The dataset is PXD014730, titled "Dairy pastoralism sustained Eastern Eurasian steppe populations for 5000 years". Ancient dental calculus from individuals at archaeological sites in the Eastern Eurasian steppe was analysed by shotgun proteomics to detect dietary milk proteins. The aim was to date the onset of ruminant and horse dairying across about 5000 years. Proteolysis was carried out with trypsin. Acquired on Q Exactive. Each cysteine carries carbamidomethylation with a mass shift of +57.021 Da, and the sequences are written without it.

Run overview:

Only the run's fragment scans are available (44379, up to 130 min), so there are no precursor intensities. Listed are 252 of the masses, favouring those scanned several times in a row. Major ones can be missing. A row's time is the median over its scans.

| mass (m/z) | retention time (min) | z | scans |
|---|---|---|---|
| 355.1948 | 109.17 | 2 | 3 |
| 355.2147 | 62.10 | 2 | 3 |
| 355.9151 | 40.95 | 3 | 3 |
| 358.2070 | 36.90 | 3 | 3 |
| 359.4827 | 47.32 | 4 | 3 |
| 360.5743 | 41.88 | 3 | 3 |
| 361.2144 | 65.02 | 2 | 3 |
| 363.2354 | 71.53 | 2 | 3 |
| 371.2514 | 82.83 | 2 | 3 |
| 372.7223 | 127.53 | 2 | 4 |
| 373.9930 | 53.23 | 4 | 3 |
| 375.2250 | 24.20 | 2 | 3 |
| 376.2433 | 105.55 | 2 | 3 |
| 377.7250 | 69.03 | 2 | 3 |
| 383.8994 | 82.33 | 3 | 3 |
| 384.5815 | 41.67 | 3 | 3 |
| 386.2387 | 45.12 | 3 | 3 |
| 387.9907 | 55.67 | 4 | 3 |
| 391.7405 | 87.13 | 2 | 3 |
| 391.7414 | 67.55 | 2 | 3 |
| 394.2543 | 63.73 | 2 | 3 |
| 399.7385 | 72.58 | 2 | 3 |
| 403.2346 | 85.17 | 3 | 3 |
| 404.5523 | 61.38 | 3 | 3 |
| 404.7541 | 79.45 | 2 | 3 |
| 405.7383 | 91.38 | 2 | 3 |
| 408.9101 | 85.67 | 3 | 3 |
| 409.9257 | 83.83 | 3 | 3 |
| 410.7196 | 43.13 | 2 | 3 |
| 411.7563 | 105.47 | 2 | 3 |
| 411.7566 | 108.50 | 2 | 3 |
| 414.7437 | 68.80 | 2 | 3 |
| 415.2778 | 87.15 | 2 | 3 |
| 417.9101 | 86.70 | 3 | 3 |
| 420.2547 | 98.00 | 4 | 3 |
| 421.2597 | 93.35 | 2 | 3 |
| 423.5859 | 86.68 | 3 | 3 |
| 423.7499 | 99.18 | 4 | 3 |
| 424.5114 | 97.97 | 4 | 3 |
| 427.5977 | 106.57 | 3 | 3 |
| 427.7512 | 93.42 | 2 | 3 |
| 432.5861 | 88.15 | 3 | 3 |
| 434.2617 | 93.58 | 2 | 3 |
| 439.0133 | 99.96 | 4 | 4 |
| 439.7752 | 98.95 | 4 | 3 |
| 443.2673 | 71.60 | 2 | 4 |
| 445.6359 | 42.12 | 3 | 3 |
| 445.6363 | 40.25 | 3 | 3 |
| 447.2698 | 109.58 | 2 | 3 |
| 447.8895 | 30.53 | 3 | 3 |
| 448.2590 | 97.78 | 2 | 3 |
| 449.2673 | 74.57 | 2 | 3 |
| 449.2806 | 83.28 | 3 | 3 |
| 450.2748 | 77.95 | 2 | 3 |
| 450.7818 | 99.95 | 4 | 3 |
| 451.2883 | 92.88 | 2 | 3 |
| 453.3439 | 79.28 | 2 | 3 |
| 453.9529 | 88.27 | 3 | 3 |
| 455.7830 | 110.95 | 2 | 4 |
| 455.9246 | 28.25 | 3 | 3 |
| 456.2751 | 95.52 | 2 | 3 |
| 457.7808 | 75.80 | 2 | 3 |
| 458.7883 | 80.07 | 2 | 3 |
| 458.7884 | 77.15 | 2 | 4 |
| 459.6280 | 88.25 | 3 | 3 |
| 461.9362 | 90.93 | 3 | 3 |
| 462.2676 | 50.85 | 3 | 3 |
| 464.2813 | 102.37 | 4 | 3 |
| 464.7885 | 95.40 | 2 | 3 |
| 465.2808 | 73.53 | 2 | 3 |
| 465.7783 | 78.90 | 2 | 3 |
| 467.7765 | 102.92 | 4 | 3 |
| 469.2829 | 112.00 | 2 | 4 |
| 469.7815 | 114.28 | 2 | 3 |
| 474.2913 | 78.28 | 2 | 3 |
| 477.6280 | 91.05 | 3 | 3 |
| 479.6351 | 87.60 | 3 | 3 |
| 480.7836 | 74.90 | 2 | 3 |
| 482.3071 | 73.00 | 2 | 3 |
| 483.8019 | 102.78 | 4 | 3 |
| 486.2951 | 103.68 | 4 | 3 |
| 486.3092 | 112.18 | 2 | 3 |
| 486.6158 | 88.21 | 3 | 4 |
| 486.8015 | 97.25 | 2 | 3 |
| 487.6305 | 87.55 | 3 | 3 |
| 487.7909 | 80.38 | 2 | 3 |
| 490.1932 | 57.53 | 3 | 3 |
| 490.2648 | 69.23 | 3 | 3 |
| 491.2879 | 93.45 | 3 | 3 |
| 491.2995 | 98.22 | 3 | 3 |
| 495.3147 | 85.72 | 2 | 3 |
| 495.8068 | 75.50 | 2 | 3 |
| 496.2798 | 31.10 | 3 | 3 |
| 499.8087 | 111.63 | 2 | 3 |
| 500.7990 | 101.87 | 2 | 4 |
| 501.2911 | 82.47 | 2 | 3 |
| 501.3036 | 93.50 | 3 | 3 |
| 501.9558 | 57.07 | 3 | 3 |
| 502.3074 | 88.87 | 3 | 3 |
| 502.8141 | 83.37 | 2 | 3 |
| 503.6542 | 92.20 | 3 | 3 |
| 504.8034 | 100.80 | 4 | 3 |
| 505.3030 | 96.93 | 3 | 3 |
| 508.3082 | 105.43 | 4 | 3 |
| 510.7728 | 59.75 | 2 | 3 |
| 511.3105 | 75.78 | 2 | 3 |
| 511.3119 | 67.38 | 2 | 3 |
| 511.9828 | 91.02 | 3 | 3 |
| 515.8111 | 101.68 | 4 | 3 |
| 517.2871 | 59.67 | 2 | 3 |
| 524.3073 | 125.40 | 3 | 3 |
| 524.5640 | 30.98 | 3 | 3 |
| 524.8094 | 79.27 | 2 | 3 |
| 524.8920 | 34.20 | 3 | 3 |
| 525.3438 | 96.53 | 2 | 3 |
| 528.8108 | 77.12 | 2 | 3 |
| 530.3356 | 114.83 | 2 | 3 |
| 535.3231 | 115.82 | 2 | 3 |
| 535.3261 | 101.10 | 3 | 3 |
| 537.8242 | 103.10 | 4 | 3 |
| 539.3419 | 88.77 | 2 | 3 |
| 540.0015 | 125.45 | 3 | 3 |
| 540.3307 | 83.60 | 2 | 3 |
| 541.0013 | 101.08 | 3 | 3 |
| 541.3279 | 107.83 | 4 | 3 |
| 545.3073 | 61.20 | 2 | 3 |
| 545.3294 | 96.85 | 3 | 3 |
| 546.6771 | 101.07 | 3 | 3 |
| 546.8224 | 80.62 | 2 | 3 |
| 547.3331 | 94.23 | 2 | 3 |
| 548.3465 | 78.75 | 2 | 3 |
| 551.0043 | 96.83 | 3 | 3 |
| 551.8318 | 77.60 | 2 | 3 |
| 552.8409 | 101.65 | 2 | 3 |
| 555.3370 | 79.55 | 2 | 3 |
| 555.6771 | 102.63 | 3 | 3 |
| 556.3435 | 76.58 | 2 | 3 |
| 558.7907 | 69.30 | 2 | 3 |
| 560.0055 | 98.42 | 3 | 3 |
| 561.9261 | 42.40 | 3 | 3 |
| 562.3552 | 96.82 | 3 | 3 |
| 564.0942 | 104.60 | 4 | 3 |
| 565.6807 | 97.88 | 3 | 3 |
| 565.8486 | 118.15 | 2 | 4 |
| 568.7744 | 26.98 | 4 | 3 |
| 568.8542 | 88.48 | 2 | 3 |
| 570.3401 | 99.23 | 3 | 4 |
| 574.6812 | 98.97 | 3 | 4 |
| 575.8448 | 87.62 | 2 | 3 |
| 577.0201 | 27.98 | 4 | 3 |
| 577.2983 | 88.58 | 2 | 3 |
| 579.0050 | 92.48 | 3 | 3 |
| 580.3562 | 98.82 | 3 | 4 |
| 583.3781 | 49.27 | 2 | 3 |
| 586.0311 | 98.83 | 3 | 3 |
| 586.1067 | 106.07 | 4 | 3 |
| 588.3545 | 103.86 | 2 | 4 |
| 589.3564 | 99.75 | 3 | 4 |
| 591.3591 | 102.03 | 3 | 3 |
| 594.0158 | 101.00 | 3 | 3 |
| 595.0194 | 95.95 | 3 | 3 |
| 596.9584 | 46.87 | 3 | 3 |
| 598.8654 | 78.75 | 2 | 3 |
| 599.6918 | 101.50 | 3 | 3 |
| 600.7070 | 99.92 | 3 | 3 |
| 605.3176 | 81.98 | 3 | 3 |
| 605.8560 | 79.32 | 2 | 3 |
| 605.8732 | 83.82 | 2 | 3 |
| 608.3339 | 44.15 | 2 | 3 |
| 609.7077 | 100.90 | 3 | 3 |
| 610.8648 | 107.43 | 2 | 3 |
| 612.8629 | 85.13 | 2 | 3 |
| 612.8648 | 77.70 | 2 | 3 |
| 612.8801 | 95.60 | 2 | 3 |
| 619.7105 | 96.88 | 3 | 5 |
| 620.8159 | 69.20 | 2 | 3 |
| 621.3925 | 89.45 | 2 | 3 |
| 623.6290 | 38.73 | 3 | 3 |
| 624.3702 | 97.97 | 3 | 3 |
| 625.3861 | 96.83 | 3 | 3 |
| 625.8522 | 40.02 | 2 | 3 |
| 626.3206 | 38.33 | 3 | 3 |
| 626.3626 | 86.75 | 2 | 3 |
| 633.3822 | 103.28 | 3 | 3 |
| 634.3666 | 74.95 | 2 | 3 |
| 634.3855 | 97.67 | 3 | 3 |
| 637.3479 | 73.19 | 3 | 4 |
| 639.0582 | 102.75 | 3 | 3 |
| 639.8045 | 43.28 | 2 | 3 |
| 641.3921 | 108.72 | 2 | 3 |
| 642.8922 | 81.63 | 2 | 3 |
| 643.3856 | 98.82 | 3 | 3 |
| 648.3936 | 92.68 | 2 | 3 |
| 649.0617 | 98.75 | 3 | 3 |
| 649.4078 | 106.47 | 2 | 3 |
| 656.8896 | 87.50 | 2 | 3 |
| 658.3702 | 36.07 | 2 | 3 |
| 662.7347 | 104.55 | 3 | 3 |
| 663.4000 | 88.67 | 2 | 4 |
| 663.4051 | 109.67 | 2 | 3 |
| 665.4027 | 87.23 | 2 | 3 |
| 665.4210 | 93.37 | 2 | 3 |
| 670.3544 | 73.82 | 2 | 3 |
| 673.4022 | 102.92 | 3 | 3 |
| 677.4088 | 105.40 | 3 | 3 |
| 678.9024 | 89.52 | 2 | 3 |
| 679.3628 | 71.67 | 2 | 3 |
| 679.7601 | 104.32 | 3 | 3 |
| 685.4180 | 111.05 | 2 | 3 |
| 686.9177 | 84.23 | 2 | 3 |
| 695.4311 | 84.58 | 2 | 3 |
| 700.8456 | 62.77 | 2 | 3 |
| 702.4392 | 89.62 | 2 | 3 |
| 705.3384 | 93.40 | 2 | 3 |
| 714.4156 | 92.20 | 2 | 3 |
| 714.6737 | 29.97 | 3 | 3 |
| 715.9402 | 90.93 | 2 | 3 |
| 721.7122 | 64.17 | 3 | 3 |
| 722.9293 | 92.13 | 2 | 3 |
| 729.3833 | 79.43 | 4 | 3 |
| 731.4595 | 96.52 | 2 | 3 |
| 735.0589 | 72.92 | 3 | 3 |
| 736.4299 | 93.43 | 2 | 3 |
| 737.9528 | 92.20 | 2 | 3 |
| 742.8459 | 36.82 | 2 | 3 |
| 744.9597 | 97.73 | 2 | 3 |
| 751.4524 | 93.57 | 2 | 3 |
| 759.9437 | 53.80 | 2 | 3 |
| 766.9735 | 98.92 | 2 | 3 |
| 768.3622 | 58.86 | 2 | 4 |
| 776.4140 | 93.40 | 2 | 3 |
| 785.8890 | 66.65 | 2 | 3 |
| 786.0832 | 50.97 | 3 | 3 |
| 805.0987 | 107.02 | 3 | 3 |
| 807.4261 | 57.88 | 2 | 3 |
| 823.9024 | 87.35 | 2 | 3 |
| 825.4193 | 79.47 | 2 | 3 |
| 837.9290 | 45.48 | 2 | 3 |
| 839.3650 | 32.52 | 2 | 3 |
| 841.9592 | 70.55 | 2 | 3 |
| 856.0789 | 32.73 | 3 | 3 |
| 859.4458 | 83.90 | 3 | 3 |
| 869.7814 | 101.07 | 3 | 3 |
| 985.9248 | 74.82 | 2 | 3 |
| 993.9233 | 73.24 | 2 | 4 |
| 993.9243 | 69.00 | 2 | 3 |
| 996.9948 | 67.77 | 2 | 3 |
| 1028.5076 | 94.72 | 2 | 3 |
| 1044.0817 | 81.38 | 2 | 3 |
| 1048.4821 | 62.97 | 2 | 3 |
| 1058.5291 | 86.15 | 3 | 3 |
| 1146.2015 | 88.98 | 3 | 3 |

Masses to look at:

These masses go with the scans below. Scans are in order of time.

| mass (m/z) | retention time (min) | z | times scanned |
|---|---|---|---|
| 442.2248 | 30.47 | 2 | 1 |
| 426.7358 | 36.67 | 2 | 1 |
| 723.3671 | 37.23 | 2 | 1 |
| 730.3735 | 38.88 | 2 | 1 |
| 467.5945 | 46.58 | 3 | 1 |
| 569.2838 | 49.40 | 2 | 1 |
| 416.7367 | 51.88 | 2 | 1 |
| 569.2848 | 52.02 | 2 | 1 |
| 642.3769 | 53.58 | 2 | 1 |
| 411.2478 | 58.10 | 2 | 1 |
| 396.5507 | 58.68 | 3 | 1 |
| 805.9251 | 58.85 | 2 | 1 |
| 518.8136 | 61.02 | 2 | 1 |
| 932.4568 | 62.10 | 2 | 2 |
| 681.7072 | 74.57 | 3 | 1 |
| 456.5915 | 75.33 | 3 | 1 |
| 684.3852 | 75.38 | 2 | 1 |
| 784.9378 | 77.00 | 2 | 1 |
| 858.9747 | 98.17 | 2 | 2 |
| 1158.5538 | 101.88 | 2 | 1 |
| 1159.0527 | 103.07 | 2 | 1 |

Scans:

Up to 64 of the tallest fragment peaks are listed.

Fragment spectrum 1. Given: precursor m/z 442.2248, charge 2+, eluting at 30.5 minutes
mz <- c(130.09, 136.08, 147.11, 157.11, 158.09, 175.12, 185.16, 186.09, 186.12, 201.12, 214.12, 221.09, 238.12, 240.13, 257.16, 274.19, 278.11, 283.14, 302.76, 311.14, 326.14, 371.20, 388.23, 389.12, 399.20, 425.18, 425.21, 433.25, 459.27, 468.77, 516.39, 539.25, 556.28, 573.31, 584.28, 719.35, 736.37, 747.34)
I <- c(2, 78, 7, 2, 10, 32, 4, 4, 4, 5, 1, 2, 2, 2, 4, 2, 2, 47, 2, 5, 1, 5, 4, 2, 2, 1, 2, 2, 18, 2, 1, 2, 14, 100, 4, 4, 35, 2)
Peak annotations: 175.12 y1; 274.19 y2; 388.23 y3; 459.27 y4; 573.31 y5; 736.37 y6; 311.14 b2; 425.18 b3; 157.11 y1-H2O; 158.09 y1-NH3; 257.16 y2-NH3; 371.20 y3-NH3; 556.28 y5-NH3; 719.35 y6-NH3; 283.14 a2; 186.09 internal NA; 186.12 internal NV-CO; 214.12 internal NV; 278.11 internal YN; 399.20 internal NANV; 136.08 imm(Y)
Proposed sequence: FYNANVR
ID confidence: 99%
Other candidates: none in contention

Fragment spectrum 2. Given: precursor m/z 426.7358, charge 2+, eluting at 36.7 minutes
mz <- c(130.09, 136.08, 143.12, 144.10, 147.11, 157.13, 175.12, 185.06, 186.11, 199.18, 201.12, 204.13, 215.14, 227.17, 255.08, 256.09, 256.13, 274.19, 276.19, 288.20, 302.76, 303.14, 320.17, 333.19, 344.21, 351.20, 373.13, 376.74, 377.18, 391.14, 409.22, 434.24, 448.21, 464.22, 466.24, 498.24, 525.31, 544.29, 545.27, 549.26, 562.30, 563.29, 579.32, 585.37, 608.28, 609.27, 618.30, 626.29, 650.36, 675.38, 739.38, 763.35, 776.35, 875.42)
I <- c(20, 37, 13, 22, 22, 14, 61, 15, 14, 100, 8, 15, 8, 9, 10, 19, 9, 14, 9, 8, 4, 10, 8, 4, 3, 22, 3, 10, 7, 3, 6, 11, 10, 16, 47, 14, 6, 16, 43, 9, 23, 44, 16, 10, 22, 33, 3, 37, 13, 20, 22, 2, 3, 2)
Peak annotations: 147.11 y1; 204.13 y2; 351.20 y3; 498.24 y4; 626.29 y5; 739.38 y6; 227.17 b2; 130.09 y1-NH3; 333.19 y3-H2O; 434.24 y4-CH4SO; 562.30 y5-CH4SO; 609.27 y5-NH3; 675.38 y6-CH4SO; 199.18 a2
Proposed sequence: LIQM(ox)FGK
ID confidence: 99%
Other candidates: none in contention

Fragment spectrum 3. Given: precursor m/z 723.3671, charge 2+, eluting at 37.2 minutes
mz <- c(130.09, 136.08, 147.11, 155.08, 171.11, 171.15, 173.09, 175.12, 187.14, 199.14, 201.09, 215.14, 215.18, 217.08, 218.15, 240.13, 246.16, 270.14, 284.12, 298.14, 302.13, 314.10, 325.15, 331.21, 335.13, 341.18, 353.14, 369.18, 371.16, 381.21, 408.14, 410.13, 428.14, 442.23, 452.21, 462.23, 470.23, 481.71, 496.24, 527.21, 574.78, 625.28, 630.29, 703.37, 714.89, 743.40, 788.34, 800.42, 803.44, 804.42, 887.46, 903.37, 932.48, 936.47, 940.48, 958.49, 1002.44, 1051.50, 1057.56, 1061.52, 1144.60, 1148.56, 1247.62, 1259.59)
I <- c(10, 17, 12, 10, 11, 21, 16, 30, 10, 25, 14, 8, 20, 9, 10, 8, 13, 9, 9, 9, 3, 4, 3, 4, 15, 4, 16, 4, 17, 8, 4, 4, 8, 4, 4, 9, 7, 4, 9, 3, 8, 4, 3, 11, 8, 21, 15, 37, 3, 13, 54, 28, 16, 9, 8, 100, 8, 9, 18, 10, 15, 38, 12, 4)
Peak annotations: 175.12 y1; 246.16 y2; 462.23 y4; 743.40 y7; 800.42 y8; 887.46 y9; 958.49 y10; 1057.56 y11; 1144.60 y12; 201.09 b2; 302.13 b3; 940.48 y10-H2O; 284.12 b3-H2O; 371.16 b4-H2O; 470.23 b5-H2O; 173.09 a2; 155.08 internal GP; 171.11 internal VA; 217.08 internal SE
Proposed sequence: EATSVASGPALSEAR
ID confidence: 99%
Other candidates: none in contention

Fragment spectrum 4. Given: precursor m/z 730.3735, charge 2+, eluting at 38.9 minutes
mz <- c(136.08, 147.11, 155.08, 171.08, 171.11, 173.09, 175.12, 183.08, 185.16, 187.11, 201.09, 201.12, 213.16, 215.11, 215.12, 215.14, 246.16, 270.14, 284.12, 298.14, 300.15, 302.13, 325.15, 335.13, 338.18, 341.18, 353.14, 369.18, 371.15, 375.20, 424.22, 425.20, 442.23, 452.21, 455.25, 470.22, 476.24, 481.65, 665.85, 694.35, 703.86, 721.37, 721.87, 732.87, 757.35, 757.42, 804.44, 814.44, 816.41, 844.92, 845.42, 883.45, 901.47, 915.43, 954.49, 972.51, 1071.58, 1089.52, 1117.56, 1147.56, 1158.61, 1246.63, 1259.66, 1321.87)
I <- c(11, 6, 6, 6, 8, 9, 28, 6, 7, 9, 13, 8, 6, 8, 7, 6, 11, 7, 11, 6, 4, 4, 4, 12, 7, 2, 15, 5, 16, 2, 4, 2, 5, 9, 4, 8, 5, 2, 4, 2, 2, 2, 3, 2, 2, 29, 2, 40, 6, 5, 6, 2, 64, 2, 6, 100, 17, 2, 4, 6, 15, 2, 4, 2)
Against scan 3, this peptide measures about 14.01 Da heavier. Recurring here: that scan's b2, b3, y1 and y2. Shifted by that mass: that scan's y4 to 476.24, y7 to 757.42, y8 to 814.44, y9 to 901.47, y10 to 972.51.
Peak annotations: 175.12 y1; 246.16 y2; 476.24 y4; 757.42 y7; 814.44 y8; 901.47 y9; 972.51 y10; 1071.58 y11; 1158.61 y12; 1259.66 y13; 665.85 y14 2+; 201.09 b2; 302.13 b3; 883.45 y9-H2O; 954.49 y10-H2O; 183.08 b2-H2O; 284.12 b3-H2O; 371.15 b4-H2O; 470.22 b5-H2O; 173.09 a2; 721.37 precursor-H2O 2+; 155.08 internal GP; 171.11 internal VA; 187.11 internal SV; 201.12 internal LS; 721.87 precursor-H2O 2+ 13C
Proposed sequence: EATSVASGPALSE(me)AR
ID confidence: 75%
Other candidates: none of these, 25%

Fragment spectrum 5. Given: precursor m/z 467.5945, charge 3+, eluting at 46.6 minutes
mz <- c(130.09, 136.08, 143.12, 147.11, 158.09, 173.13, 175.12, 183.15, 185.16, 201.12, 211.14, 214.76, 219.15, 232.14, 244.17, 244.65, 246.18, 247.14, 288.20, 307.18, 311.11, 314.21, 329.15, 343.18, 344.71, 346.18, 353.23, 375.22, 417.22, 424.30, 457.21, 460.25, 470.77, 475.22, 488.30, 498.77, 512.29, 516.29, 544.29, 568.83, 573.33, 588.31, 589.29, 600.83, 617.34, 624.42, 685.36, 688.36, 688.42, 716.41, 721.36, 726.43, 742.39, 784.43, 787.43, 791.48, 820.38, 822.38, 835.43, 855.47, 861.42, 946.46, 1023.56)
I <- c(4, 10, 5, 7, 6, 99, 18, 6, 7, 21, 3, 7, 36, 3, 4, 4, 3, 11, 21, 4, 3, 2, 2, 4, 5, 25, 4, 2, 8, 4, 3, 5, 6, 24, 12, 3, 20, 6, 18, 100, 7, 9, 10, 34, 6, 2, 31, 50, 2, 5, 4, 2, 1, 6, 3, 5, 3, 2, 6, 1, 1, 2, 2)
Peak annotations: 175.12 y1; 232.14 y2; 346.18 y4; 475.22 y5; 588.31 y6; 685.36 y7; 343.18 y7 2+; 784.43 y8; 470.77 y9 2+; 617.34 b5; 716.41 b6; 158.09 y1-NH3; 329.15 y4-NH3; 457.21 y5-H2O; 688.42 a6; 353.23 internal RVP
Proposed sequence: AIIM(diox)RVPLEGGGR
ID confidence: 85%
Other candidates: none of these, 15%

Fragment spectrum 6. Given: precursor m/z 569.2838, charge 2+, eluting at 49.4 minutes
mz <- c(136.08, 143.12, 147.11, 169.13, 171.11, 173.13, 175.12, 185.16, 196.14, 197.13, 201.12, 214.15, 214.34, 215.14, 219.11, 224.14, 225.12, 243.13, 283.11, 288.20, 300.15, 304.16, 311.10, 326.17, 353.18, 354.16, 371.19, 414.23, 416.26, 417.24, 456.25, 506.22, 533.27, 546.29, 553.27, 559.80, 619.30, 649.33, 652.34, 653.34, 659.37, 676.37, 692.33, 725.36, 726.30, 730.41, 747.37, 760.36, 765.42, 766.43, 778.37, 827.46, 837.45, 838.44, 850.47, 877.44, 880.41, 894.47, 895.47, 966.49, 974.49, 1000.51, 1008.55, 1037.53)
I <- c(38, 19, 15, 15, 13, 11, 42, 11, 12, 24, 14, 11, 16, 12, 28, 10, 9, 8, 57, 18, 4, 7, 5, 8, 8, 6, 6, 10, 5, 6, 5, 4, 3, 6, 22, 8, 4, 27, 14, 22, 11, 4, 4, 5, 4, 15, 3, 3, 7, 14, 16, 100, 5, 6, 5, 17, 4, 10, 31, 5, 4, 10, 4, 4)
Peak annotations: 175.12 y1; 288.20 y2; 417.24 y3; 546.29 y4; 659.37 y5; 730.41 y6; 827.46 y7; 414.23 y7 2+; 311.10 b2; 283.11 a2; 136.08 imm(Y)
Proposed sequence: M(ox)YPAIEEIR
ID confidence: 99%
Other candidates: none in contention

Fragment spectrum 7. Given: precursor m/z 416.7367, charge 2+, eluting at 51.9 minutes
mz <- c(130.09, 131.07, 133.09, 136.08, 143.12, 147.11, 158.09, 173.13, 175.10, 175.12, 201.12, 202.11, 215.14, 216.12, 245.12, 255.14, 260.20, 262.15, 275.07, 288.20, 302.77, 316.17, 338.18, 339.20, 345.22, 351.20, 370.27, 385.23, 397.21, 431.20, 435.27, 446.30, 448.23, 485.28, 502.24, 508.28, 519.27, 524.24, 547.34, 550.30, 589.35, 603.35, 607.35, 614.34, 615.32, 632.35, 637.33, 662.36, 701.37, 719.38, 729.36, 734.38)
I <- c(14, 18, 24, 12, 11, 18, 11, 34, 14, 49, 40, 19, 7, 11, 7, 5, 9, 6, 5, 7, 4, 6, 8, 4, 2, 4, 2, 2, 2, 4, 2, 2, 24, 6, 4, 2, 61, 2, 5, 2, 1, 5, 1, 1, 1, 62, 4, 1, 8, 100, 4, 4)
Peak annotations: 175.12 y1; 262.15 y2; 448.23 y3; 519.27 y4; 632.35 y5; 719.38 y6; 201.12 b2; 158.09 y1-NH3; 245.12 y2-NH3; 431.20 y3-NH3; 502.24 y4-NH3; 614.34 y5-H2O; 615.32 y5-NH3; 701.37 y6-H2O; 173.13 a2
Proposed sequence: ISIAWSR
ID confidence: 50%
Other candidates: LSIAWSR, 50%

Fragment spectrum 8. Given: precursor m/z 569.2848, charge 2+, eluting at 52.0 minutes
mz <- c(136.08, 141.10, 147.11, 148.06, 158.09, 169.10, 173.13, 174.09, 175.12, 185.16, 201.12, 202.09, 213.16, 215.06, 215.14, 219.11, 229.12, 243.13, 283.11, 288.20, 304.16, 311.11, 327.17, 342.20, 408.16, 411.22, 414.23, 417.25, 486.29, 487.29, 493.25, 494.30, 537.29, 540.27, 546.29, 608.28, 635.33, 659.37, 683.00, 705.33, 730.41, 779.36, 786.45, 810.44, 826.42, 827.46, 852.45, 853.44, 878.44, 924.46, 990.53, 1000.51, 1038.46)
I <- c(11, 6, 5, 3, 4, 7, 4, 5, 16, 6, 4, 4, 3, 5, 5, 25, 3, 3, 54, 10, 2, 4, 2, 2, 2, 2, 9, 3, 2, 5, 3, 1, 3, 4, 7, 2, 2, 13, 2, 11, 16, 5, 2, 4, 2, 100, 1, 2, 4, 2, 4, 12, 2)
Same precursor as scan 6, but 3 min later. The peaks in common include scan 6's y1, y2, y3, y4, y5, y6, y7 and y7 2+.
Peak annotations: 175.12 y1; 288.20 y2; 417.25 y3; 546.29 y4; 659.37 y5; 730.41 y6; 827.46 y7; 414.23 y7 2+; 990.53 y8; 311.11 b2; 408.16 b3; 158.09 y1-NH3; 810.44 y7-NH3; 283.11 a2; 537.29 precursor-CH4SO 2+; 141.10 internal PA-CO; 169.10 internal PA; 215.14 internal IE-CO; 243.13 internal IE; 411.22 internal PAIE; 540.27 internal PAIEE; 136.08 imm(Y)
Proposed sequence: M(ox)YPAIEEIR
ID confidence: 99%
Other candidates: none in contention

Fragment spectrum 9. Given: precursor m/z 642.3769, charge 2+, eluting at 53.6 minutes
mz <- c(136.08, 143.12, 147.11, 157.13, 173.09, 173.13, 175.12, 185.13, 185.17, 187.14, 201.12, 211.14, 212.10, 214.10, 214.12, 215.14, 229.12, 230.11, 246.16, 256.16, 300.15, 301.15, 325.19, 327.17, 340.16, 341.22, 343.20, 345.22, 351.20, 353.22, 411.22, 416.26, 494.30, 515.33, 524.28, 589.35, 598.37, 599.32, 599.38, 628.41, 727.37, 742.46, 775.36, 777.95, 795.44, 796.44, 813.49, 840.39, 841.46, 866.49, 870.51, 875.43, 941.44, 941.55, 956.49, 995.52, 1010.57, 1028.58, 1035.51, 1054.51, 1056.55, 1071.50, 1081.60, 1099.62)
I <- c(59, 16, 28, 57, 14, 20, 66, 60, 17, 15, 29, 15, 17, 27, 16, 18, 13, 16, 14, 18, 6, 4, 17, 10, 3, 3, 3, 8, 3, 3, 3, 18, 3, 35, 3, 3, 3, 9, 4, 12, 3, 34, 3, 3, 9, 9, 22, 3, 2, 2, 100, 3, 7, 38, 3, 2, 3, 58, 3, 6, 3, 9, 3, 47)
Peak annotations: 175.12 y1; 246.16 y2; 345.22 y3; 416.26 y4; 515.33 y5; 628.41 y6; 742.46 y7; 813.49 y8; 870.51 y9; 941.55 y10; 1028.58 y11; 1099.62 y12; 185.13 b2; 256.16 b3; 343.20 b4; 1010.57 y11-H2O; 1081.60 y12-H2O; 325.19 b4-H2O; 524.28 b7-H2O; 157.13 a2; 212.10 internal ASA-H2O; 230.11 internal ASA; 341.22 internal VAVA
Proposed sequence: ALASAGANIVAVAR
ID confidence: 99%
Other candidates: none in contention

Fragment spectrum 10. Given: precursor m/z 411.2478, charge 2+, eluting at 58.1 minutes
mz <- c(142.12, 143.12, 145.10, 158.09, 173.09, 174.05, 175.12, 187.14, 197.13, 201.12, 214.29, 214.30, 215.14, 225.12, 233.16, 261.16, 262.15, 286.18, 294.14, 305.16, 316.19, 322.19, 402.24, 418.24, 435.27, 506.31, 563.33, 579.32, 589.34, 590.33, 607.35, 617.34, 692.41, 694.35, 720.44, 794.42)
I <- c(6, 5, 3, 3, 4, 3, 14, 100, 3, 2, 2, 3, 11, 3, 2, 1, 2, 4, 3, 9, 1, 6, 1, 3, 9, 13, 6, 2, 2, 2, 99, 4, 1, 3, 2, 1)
Peak annotations: 175.12 y1; 506.31 y4; 607.35 y5; 720.44 y6; 215.14 b2; 316.19 b3; 158.09 y1-NH3; 589.34 y5-H2O; 590.33 y5-NH3; 197.13 b2-H2O; 187.14 a2; 402.24 precursor-H2O 2+
Proposed sequence: TLTFALR
ID confidence: 65%
Other candidates: TLTAFLR, 5%; none of these, 30%

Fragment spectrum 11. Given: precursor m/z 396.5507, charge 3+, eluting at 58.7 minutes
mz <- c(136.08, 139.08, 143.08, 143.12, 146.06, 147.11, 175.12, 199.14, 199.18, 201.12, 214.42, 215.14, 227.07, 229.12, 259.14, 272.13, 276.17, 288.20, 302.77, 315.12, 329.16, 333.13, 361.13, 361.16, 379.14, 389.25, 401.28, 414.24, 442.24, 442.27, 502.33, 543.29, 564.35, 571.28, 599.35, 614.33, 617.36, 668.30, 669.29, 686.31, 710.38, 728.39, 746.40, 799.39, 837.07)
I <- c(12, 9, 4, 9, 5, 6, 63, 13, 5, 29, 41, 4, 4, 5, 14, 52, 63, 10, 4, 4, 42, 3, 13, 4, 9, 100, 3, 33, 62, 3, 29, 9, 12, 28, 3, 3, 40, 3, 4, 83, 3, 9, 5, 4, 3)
Peak annotations: 175.12 y1; 276.17 y2; 389.25 y3; 502.33 y4; 617.36 y5; 746.40 y6; 272.13 b2; 329.16 b3; 442.24 b4; 571.28 b5; 686.31 b6; 799.39 b7; 259.14 y2-NH3; 599.35 y5-H2O; 728.39 y6-H2O; 668.30 b6-H2O; 414.24 a4; 543.29 a5; 201.12 internal DL-CO; 215.14 internal LT; 229.12 internal DL
Proposed sequence: RN(deam)GIEDLLTR
ID confidence: 99%
Other candidates: none in contention

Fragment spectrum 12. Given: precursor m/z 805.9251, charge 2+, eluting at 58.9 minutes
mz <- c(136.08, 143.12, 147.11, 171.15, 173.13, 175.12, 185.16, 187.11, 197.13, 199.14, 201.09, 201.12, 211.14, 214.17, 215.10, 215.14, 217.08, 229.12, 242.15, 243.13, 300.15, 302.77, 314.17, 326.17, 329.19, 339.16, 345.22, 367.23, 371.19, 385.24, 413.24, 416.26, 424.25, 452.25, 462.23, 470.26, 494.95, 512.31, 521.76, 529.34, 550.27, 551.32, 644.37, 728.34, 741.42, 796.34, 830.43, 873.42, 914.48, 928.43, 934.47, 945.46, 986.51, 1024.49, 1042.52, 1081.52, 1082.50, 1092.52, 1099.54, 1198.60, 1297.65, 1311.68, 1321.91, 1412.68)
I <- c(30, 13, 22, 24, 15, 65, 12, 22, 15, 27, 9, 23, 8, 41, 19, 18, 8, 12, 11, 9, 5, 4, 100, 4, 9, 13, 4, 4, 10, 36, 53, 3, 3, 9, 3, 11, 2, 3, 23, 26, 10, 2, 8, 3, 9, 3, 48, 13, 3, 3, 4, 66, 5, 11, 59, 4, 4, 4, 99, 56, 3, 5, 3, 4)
Peak annotations: 175.12 y1; 345.22 y3; 416.26 y4; 529.34 y5; 644.37 y6; 830.43 y8; 945.46 y9; 1042.52 y10; 521.76 y10 2+; 1099.54 y11; 550.27 y11 2+; 1198.60 y12; 199.14 b2; 314.17 b3; 413.24 b4; 512.31 b5; 1082.50 b11; 928.43 y9-NH3; 1081.52 y11-H2O; 551.32 b6-H2O; 171.15 a2; 385.24 a4; 187.11 internal VD-CO; 201.12 internal DL-CO; 215.10 internal VD; 229.12 internal DL; 242.15 internal AAV; 300.15 internal DLA; 371.19 internal DVVG
Proposed sequence: VVDVVGPDGEDLAAVR
ID confidence: 99%
Other candidates: none in contention

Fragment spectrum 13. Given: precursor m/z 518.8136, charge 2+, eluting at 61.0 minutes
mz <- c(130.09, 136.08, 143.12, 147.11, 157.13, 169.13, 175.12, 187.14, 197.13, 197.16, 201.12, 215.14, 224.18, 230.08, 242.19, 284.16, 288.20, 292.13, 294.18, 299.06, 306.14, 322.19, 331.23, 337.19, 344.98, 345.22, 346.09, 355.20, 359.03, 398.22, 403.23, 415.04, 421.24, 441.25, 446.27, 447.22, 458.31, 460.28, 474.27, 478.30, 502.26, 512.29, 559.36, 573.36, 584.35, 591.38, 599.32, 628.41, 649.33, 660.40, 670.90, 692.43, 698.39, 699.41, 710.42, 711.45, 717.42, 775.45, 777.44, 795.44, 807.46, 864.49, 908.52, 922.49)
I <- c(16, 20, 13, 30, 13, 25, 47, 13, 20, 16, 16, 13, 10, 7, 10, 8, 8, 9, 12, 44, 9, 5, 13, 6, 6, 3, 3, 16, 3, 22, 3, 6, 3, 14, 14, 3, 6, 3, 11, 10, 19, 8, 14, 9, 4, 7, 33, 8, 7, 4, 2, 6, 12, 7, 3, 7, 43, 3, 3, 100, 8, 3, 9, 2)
Peak annotations: 147.11 y1; 294.18 y2; 441.25 y3; 512.29 y4; 599.32 y5; 698.39 y6; 795.44 y7; 398.22 y7 2+; 908.52 y8; 242.19 b2; 130.09 y1-NH3; 224.18 b2-H2O; 284.16 internal PVS; 306.14 internal SAF; 355.20 internal PVSA; 502.26 internal PVSAF; 649.33 internal PVSAFF
Proposed sequence: KLPVSAFFK
ID confidence: 99%
Other candidates: none in contention

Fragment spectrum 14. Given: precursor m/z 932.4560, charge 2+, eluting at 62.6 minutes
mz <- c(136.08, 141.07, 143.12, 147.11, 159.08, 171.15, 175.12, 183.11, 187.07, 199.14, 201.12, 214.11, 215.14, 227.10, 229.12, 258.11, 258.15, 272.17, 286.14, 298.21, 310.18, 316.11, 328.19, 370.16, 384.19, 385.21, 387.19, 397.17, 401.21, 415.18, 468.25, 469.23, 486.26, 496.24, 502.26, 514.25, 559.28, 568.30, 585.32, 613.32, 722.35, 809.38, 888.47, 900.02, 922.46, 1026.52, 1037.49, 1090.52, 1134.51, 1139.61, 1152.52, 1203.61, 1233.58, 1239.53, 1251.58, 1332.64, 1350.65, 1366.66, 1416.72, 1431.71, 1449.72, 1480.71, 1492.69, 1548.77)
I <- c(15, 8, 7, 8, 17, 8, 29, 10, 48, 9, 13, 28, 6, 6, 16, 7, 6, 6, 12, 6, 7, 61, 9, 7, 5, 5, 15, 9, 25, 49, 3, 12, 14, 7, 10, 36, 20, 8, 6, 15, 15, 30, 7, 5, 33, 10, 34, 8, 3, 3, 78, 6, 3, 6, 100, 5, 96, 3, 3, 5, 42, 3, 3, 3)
Peak annotations: 175.12 y1; 401.21 y3; 502.26 y4; 559.28 y5; 722.35 y6; 809.38 y7; 922.46 y8; 1037.49 y9; 1152.52 y10; 1251.58 y11; 1350.65 y12; 1449.72 y13; 187.07 b2; 316.11 b3; 415.18 b4; 514.25 b5; 613.32 b6; 384.19 y3-NH3; 1134.51 y10-H2O; 1233.58 y11-H2O; 1332.64 y12-H2O; 1431.71 y13-H2O; 397.17 b4-H2O; 496.24 b5-H2O; 159.08 a2; 387.19 a4; 486.26 a5; 585.32 a6; 171.15 internal VV-CO; 183.11 internal LS-H2O; 199.14 internal VV; 201.12 internal LS; 227.10 internal PE; 229.12 internal EV; 298.21 internal VVV; 310.18 internal EVV-H2O; 328.19 internal EVV; 136.08 imm(Y)
Proposed sequence: GEEVVVVDDLSYGTPER
ID confidence: 99%
Other candidates: none in contention

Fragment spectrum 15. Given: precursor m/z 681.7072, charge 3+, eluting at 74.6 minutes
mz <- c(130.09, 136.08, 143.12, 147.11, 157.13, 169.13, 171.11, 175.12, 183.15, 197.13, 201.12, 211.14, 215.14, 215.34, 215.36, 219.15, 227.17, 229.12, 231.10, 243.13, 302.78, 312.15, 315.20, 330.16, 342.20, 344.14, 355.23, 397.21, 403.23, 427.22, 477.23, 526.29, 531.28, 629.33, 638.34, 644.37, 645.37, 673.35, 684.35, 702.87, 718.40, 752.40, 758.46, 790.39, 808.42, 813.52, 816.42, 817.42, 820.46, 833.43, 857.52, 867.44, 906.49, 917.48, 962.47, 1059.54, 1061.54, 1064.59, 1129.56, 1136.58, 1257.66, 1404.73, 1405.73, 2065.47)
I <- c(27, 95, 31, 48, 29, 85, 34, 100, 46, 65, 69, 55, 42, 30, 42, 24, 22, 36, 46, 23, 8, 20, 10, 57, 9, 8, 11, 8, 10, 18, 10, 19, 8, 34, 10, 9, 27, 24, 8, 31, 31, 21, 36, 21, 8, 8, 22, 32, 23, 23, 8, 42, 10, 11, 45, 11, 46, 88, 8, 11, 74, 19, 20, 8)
Peak annotations: 147.11 y1; 315.20 y3; 718.40 y6; 833.43 y7; 962.47 y8; 1061.54 y9; 1257.66 y11; 629.33 y11 2+; 1404.73 y12; 702.87 y12 2+; 752.40 y13 2+; 867.44 y15 2+; 211.14 b2; 130.09 y1-NH3; 201.12 y2-NH3; 183.15 a2; 312.15 internal VTE-H2O; 330.16 internal VTE; 344.14 internal VED; 427.22 internal PVTE; 477.23 internal TEVF; 526.29 internal PVTEV; 673.35 internal PVTEVF; 1405.73 y12 13C
Proposed sequence: IPVTEVFPVVEDGRW(kyn)PAK
ID confidence: 85%
Other candidates: none of these, 15%

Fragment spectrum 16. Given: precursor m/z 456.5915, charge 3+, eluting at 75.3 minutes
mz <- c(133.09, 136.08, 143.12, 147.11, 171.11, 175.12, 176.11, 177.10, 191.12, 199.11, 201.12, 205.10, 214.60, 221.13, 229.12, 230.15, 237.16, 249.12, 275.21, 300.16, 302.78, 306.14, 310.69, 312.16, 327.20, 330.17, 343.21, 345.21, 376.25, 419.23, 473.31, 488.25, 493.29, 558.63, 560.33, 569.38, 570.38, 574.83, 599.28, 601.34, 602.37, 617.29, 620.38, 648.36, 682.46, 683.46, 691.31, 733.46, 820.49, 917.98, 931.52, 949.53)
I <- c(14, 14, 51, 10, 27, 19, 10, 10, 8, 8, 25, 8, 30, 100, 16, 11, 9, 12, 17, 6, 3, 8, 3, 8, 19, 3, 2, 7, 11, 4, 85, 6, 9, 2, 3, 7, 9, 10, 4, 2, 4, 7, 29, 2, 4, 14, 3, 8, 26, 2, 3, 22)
Peak annotations: 147.11 y1; 275.21 y2; 376.25 y3; 473.31 y4; 237.16 y4 2+; 620.38 y5; 310.69 y5 2+; 733.46 y6; 820.49 y7; 949.53 y8; 560.33 y10 2+; 249.12 b2; 306.14 b3; 419.23 b4; 602.37 y5-H2O; 931.52 y8-H2O; 617.29 b6-H2O; 221.13 a2; 143.12 internal GL-CO; 171.11 internal GL; 177.10 internal FG-CO; 199.11 internal PT; 201.12 internal SL; 205.10 internal FG; 230.15 internal TK; 300.16 internal GLE; 312.16 internal LES-H2O; 327.20 internal PTK; 330.17 internal LES
Proposed sequence: TFGLESLFPTKK
ID confidence: 99%
Other candidates: none in contention

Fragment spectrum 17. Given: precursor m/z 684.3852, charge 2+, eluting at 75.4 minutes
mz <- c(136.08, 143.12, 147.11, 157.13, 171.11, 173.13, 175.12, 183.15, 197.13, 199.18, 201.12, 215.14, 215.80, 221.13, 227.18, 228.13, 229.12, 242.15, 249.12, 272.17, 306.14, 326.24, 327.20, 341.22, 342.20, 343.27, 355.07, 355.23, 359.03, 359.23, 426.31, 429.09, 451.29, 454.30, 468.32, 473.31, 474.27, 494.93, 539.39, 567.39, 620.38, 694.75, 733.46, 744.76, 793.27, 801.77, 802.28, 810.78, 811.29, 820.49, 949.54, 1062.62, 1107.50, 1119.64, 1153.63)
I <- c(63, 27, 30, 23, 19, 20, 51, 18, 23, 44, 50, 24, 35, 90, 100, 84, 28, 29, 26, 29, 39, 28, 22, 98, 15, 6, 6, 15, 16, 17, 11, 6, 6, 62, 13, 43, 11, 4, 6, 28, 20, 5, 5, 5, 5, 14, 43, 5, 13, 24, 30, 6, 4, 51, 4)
The same neutral mass as scan 16, at another charge and at about the same time. Recurring here: that scan's b2, b3, y1, y4, y5, y6, y7 and y8.
Peak annotations: 147.11 y1; 473.31 y4; 620.38 y5; 733.46 y6; 820.49 y7; 949.54 y8; 1062.62 y9; 1119.64 y10; 249.12 b2; 306.14 b3; 359.23 y3-NH3; 221.13 a2; 327.20 internal PTK; 474.27 internal FPTK
Proposed sequence: TFGLESLFPTKK
ID confidence: 99%
Other candidates: none in contention

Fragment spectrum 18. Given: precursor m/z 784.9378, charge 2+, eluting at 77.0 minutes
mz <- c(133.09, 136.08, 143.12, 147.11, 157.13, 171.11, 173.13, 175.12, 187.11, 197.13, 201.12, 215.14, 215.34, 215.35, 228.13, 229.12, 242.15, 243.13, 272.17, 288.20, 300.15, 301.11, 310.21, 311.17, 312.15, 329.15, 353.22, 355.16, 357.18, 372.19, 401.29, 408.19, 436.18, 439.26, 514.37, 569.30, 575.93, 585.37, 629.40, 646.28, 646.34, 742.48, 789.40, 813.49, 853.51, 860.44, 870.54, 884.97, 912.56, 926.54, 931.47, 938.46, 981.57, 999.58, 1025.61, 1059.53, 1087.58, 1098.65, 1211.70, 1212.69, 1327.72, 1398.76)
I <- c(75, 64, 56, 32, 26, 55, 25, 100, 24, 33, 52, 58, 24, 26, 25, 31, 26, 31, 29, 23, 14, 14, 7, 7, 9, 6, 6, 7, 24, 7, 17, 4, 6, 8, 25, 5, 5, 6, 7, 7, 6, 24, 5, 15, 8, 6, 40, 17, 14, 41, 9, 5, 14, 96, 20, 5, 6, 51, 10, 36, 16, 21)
Peak annotations: 175.12 y1; 288.20 y2; 401.29 y3; 514.37 y4; 629.40 y5; 742.48 y6; 870.54 y7; 999.58 y8; 1098.65 y9; 1212.69 y10; 1327.72 y11; 1398.76 y12; 171.11 b2; 242.15 b3; 357.18 b4; 853.51 y7-NH3; 981.57 y8-H2O; 143.12 a2; 201.12 internal VE-CO; 229.12 internal VE; 301.11 internal AN(deam)N; 329.15 internal N(deam)NV
Proposed sequence: AVAN(deam)NVEQLDLILR
ID confidence: 99%
Other candidates: none in contention

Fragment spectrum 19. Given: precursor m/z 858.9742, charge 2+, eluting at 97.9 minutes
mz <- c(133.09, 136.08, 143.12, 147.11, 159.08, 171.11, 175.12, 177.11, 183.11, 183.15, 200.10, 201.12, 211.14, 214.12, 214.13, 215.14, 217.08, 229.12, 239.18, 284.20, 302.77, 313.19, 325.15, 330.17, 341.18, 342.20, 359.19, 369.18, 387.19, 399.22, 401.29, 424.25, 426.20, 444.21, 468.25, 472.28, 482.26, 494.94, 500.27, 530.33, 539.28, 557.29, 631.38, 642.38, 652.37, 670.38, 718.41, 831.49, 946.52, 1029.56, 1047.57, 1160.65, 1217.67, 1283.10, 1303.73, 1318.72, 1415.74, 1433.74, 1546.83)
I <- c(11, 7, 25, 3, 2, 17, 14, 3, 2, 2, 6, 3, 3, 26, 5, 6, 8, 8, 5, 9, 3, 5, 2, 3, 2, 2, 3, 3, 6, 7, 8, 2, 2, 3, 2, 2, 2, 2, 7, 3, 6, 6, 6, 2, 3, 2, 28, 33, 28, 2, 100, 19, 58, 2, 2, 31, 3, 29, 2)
Peak annotations: 175.12 y1; 401.29 y3; 530.33 y4; 631.38 y5; 718.41 y6; 831.49 y7; 946.52 y8; 1047.57 y9; 1160.65 y10; 1217.67 y11; 1318.72 y12; 1433.74 y13; 1546.83 y14; 171.11 b2; 284.20 b3; 399.22 b4; 500.27 b5; 557.29 b6; 670.38 b7; 1029.56 y9-H2O; 1415.74 y13-H2O; 482.26 b5-H2O; 539.28 b6-H2O; 652.37 b7-H2O; 143.12 a2; 472.28 a5; 642.38 a7; 159.08 internal TG; 183.11 internal IS-H2O; 201.12 internal IS; 215.14 internal IT; 217.08 internal DT; 229.12 internal LD; 330.17 internal LDT; 342.20 internal LLD; 387.19 internal LDTG
Proposed sequence: GLLDTGITDISTELLR
ID confidence: 99%
Other candidates: none in contention

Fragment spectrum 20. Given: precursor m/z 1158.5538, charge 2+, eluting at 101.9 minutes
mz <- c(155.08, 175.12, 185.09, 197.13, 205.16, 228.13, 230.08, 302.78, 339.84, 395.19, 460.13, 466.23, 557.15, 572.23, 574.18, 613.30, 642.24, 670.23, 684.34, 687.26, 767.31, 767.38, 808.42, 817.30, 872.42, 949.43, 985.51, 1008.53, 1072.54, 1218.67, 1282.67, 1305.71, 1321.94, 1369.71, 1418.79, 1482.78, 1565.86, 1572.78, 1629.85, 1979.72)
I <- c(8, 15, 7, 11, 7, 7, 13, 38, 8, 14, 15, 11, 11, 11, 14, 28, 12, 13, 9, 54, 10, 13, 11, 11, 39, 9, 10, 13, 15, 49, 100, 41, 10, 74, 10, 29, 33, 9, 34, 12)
Peak annotations: 395.19 y3; 466.23 y4; 613.30 y5; 684.34 y6; 872.42 y8; 985.51 y9; 1072.54 y10; 1282.67 y12; 1369.71 y13; 1482.78 y14; 1629.85 y15; 230.08 b2; 460.13 b4; 574.18 b5; 687.26 b6; 767.38 y7-H2O; 808.42 y8-CH4SO; 1218.67 y12-CH4SO; 1305.71 y13-CH4SO; 1418.79 y14-CH4SO; 1565.86 y15-CH4SO; 557.15 b5-NH3; 670.23 b6-NH3; 817.30 b7-NH3; 185.09 internal SP; 228.13 internal NI
Proposed sequence: NDN(deam)DNIFLSPLSISTAFAM(ox)TK
ID confidence: 95%
Other candidates: none in contention

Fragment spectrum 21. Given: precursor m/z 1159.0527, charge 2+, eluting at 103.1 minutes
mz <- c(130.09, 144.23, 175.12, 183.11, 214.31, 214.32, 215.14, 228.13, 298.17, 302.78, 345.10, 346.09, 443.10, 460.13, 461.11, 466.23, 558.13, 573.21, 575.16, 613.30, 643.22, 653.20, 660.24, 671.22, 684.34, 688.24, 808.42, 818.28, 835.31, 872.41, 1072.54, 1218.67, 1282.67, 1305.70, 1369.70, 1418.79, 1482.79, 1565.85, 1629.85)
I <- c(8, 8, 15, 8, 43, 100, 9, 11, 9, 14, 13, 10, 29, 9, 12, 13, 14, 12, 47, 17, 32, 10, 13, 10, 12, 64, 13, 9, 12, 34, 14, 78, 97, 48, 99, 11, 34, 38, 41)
Peak annotations: 466.23 y4; 613.30 y5; 684.34 y6; 872.41 y8; 1072.54 y10; 1282.67 y12; 1369.70 y13; 1482.79 y14; 1629.85 y15; 345.10 b3; 460.13 b4; 575.16 b5; 688.24 b6; 835.31 b7; 130.09 y1-NH3; 808.42 y8-CH4SO; 1218.67 y12-CH4SO; 1305.70 y13-CH4SO; 1418.79 y14-CH4SO; 1565.85 y15-CH4SO; 443.10 b4-NH3; 558.13 b5-NH3; 671.22 b6-NH3; 818.28 b7-NH3; 660.24 a6; 298.17 internal LSP; 346.09 internal DN(deam)D; 461.11 internal DN(deam)DN(deam)
Proposed sequence: NDN(deam)DN(deam)IFLSPLSISTAFAM(ox)TK
ID confidence: 45%
Other candidates: N(deam)DN(deam)DNIFLSPLSISTAFAM(ox)TK, 40%; N(deam)DNDN(deam)IFLSPLSISTAFAM(ox)TK, 10%

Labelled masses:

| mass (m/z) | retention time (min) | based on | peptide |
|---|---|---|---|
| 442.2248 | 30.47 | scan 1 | FYNANVR |
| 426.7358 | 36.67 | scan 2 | LIQM(ox)FGK |
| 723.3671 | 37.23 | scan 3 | EATSVASGPALSEAR |
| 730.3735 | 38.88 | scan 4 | EATSVASGPALSE(me)AR (uncertain) |
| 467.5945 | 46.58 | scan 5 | AIIM(diox)RVPLEGGGR |
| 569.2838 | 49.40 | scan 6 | M(ox)YPAIEEIR |
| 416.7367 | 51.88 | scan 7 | ISIAWSR (I or L uncertain) |
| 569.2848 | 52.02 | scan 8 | M(ox)YPAIEEIR |
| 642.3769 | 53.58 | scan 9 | ALASAGANIVAVAR |
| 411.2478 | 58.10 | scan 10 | TLTFALR (uncertain) |
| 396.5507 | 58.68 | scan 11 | RN(deam)GIEDLLTR |
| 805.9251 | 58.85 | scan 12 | VVDVVGPDGEDLAAVR |
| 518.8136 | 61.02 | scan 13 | KLPVSAFFK |
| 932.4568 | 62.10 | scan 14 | GEEVVVVDDLSYGTPER |
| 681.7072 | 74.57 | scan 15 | IPVTEVFPVVEDGRW(kyn)PAK |
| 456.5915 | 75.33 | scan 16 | TFGLESLFPTKK |
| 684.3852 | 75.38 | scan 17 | TFGLESLFPTKK |
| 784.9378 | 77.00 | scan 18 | AVAN(deam)NVEQLDLILR |
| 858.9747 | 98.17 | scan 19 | GLLDTGITDISTELLR |
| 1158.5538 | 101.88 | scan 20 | NDN(deam)DNIFLSPLSISTAFAM(ox)TK |
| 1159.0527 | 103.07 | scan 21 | NDN(deam)DN(deam)IFLSPLSISTAFAM(ox)TK (site uncertain) |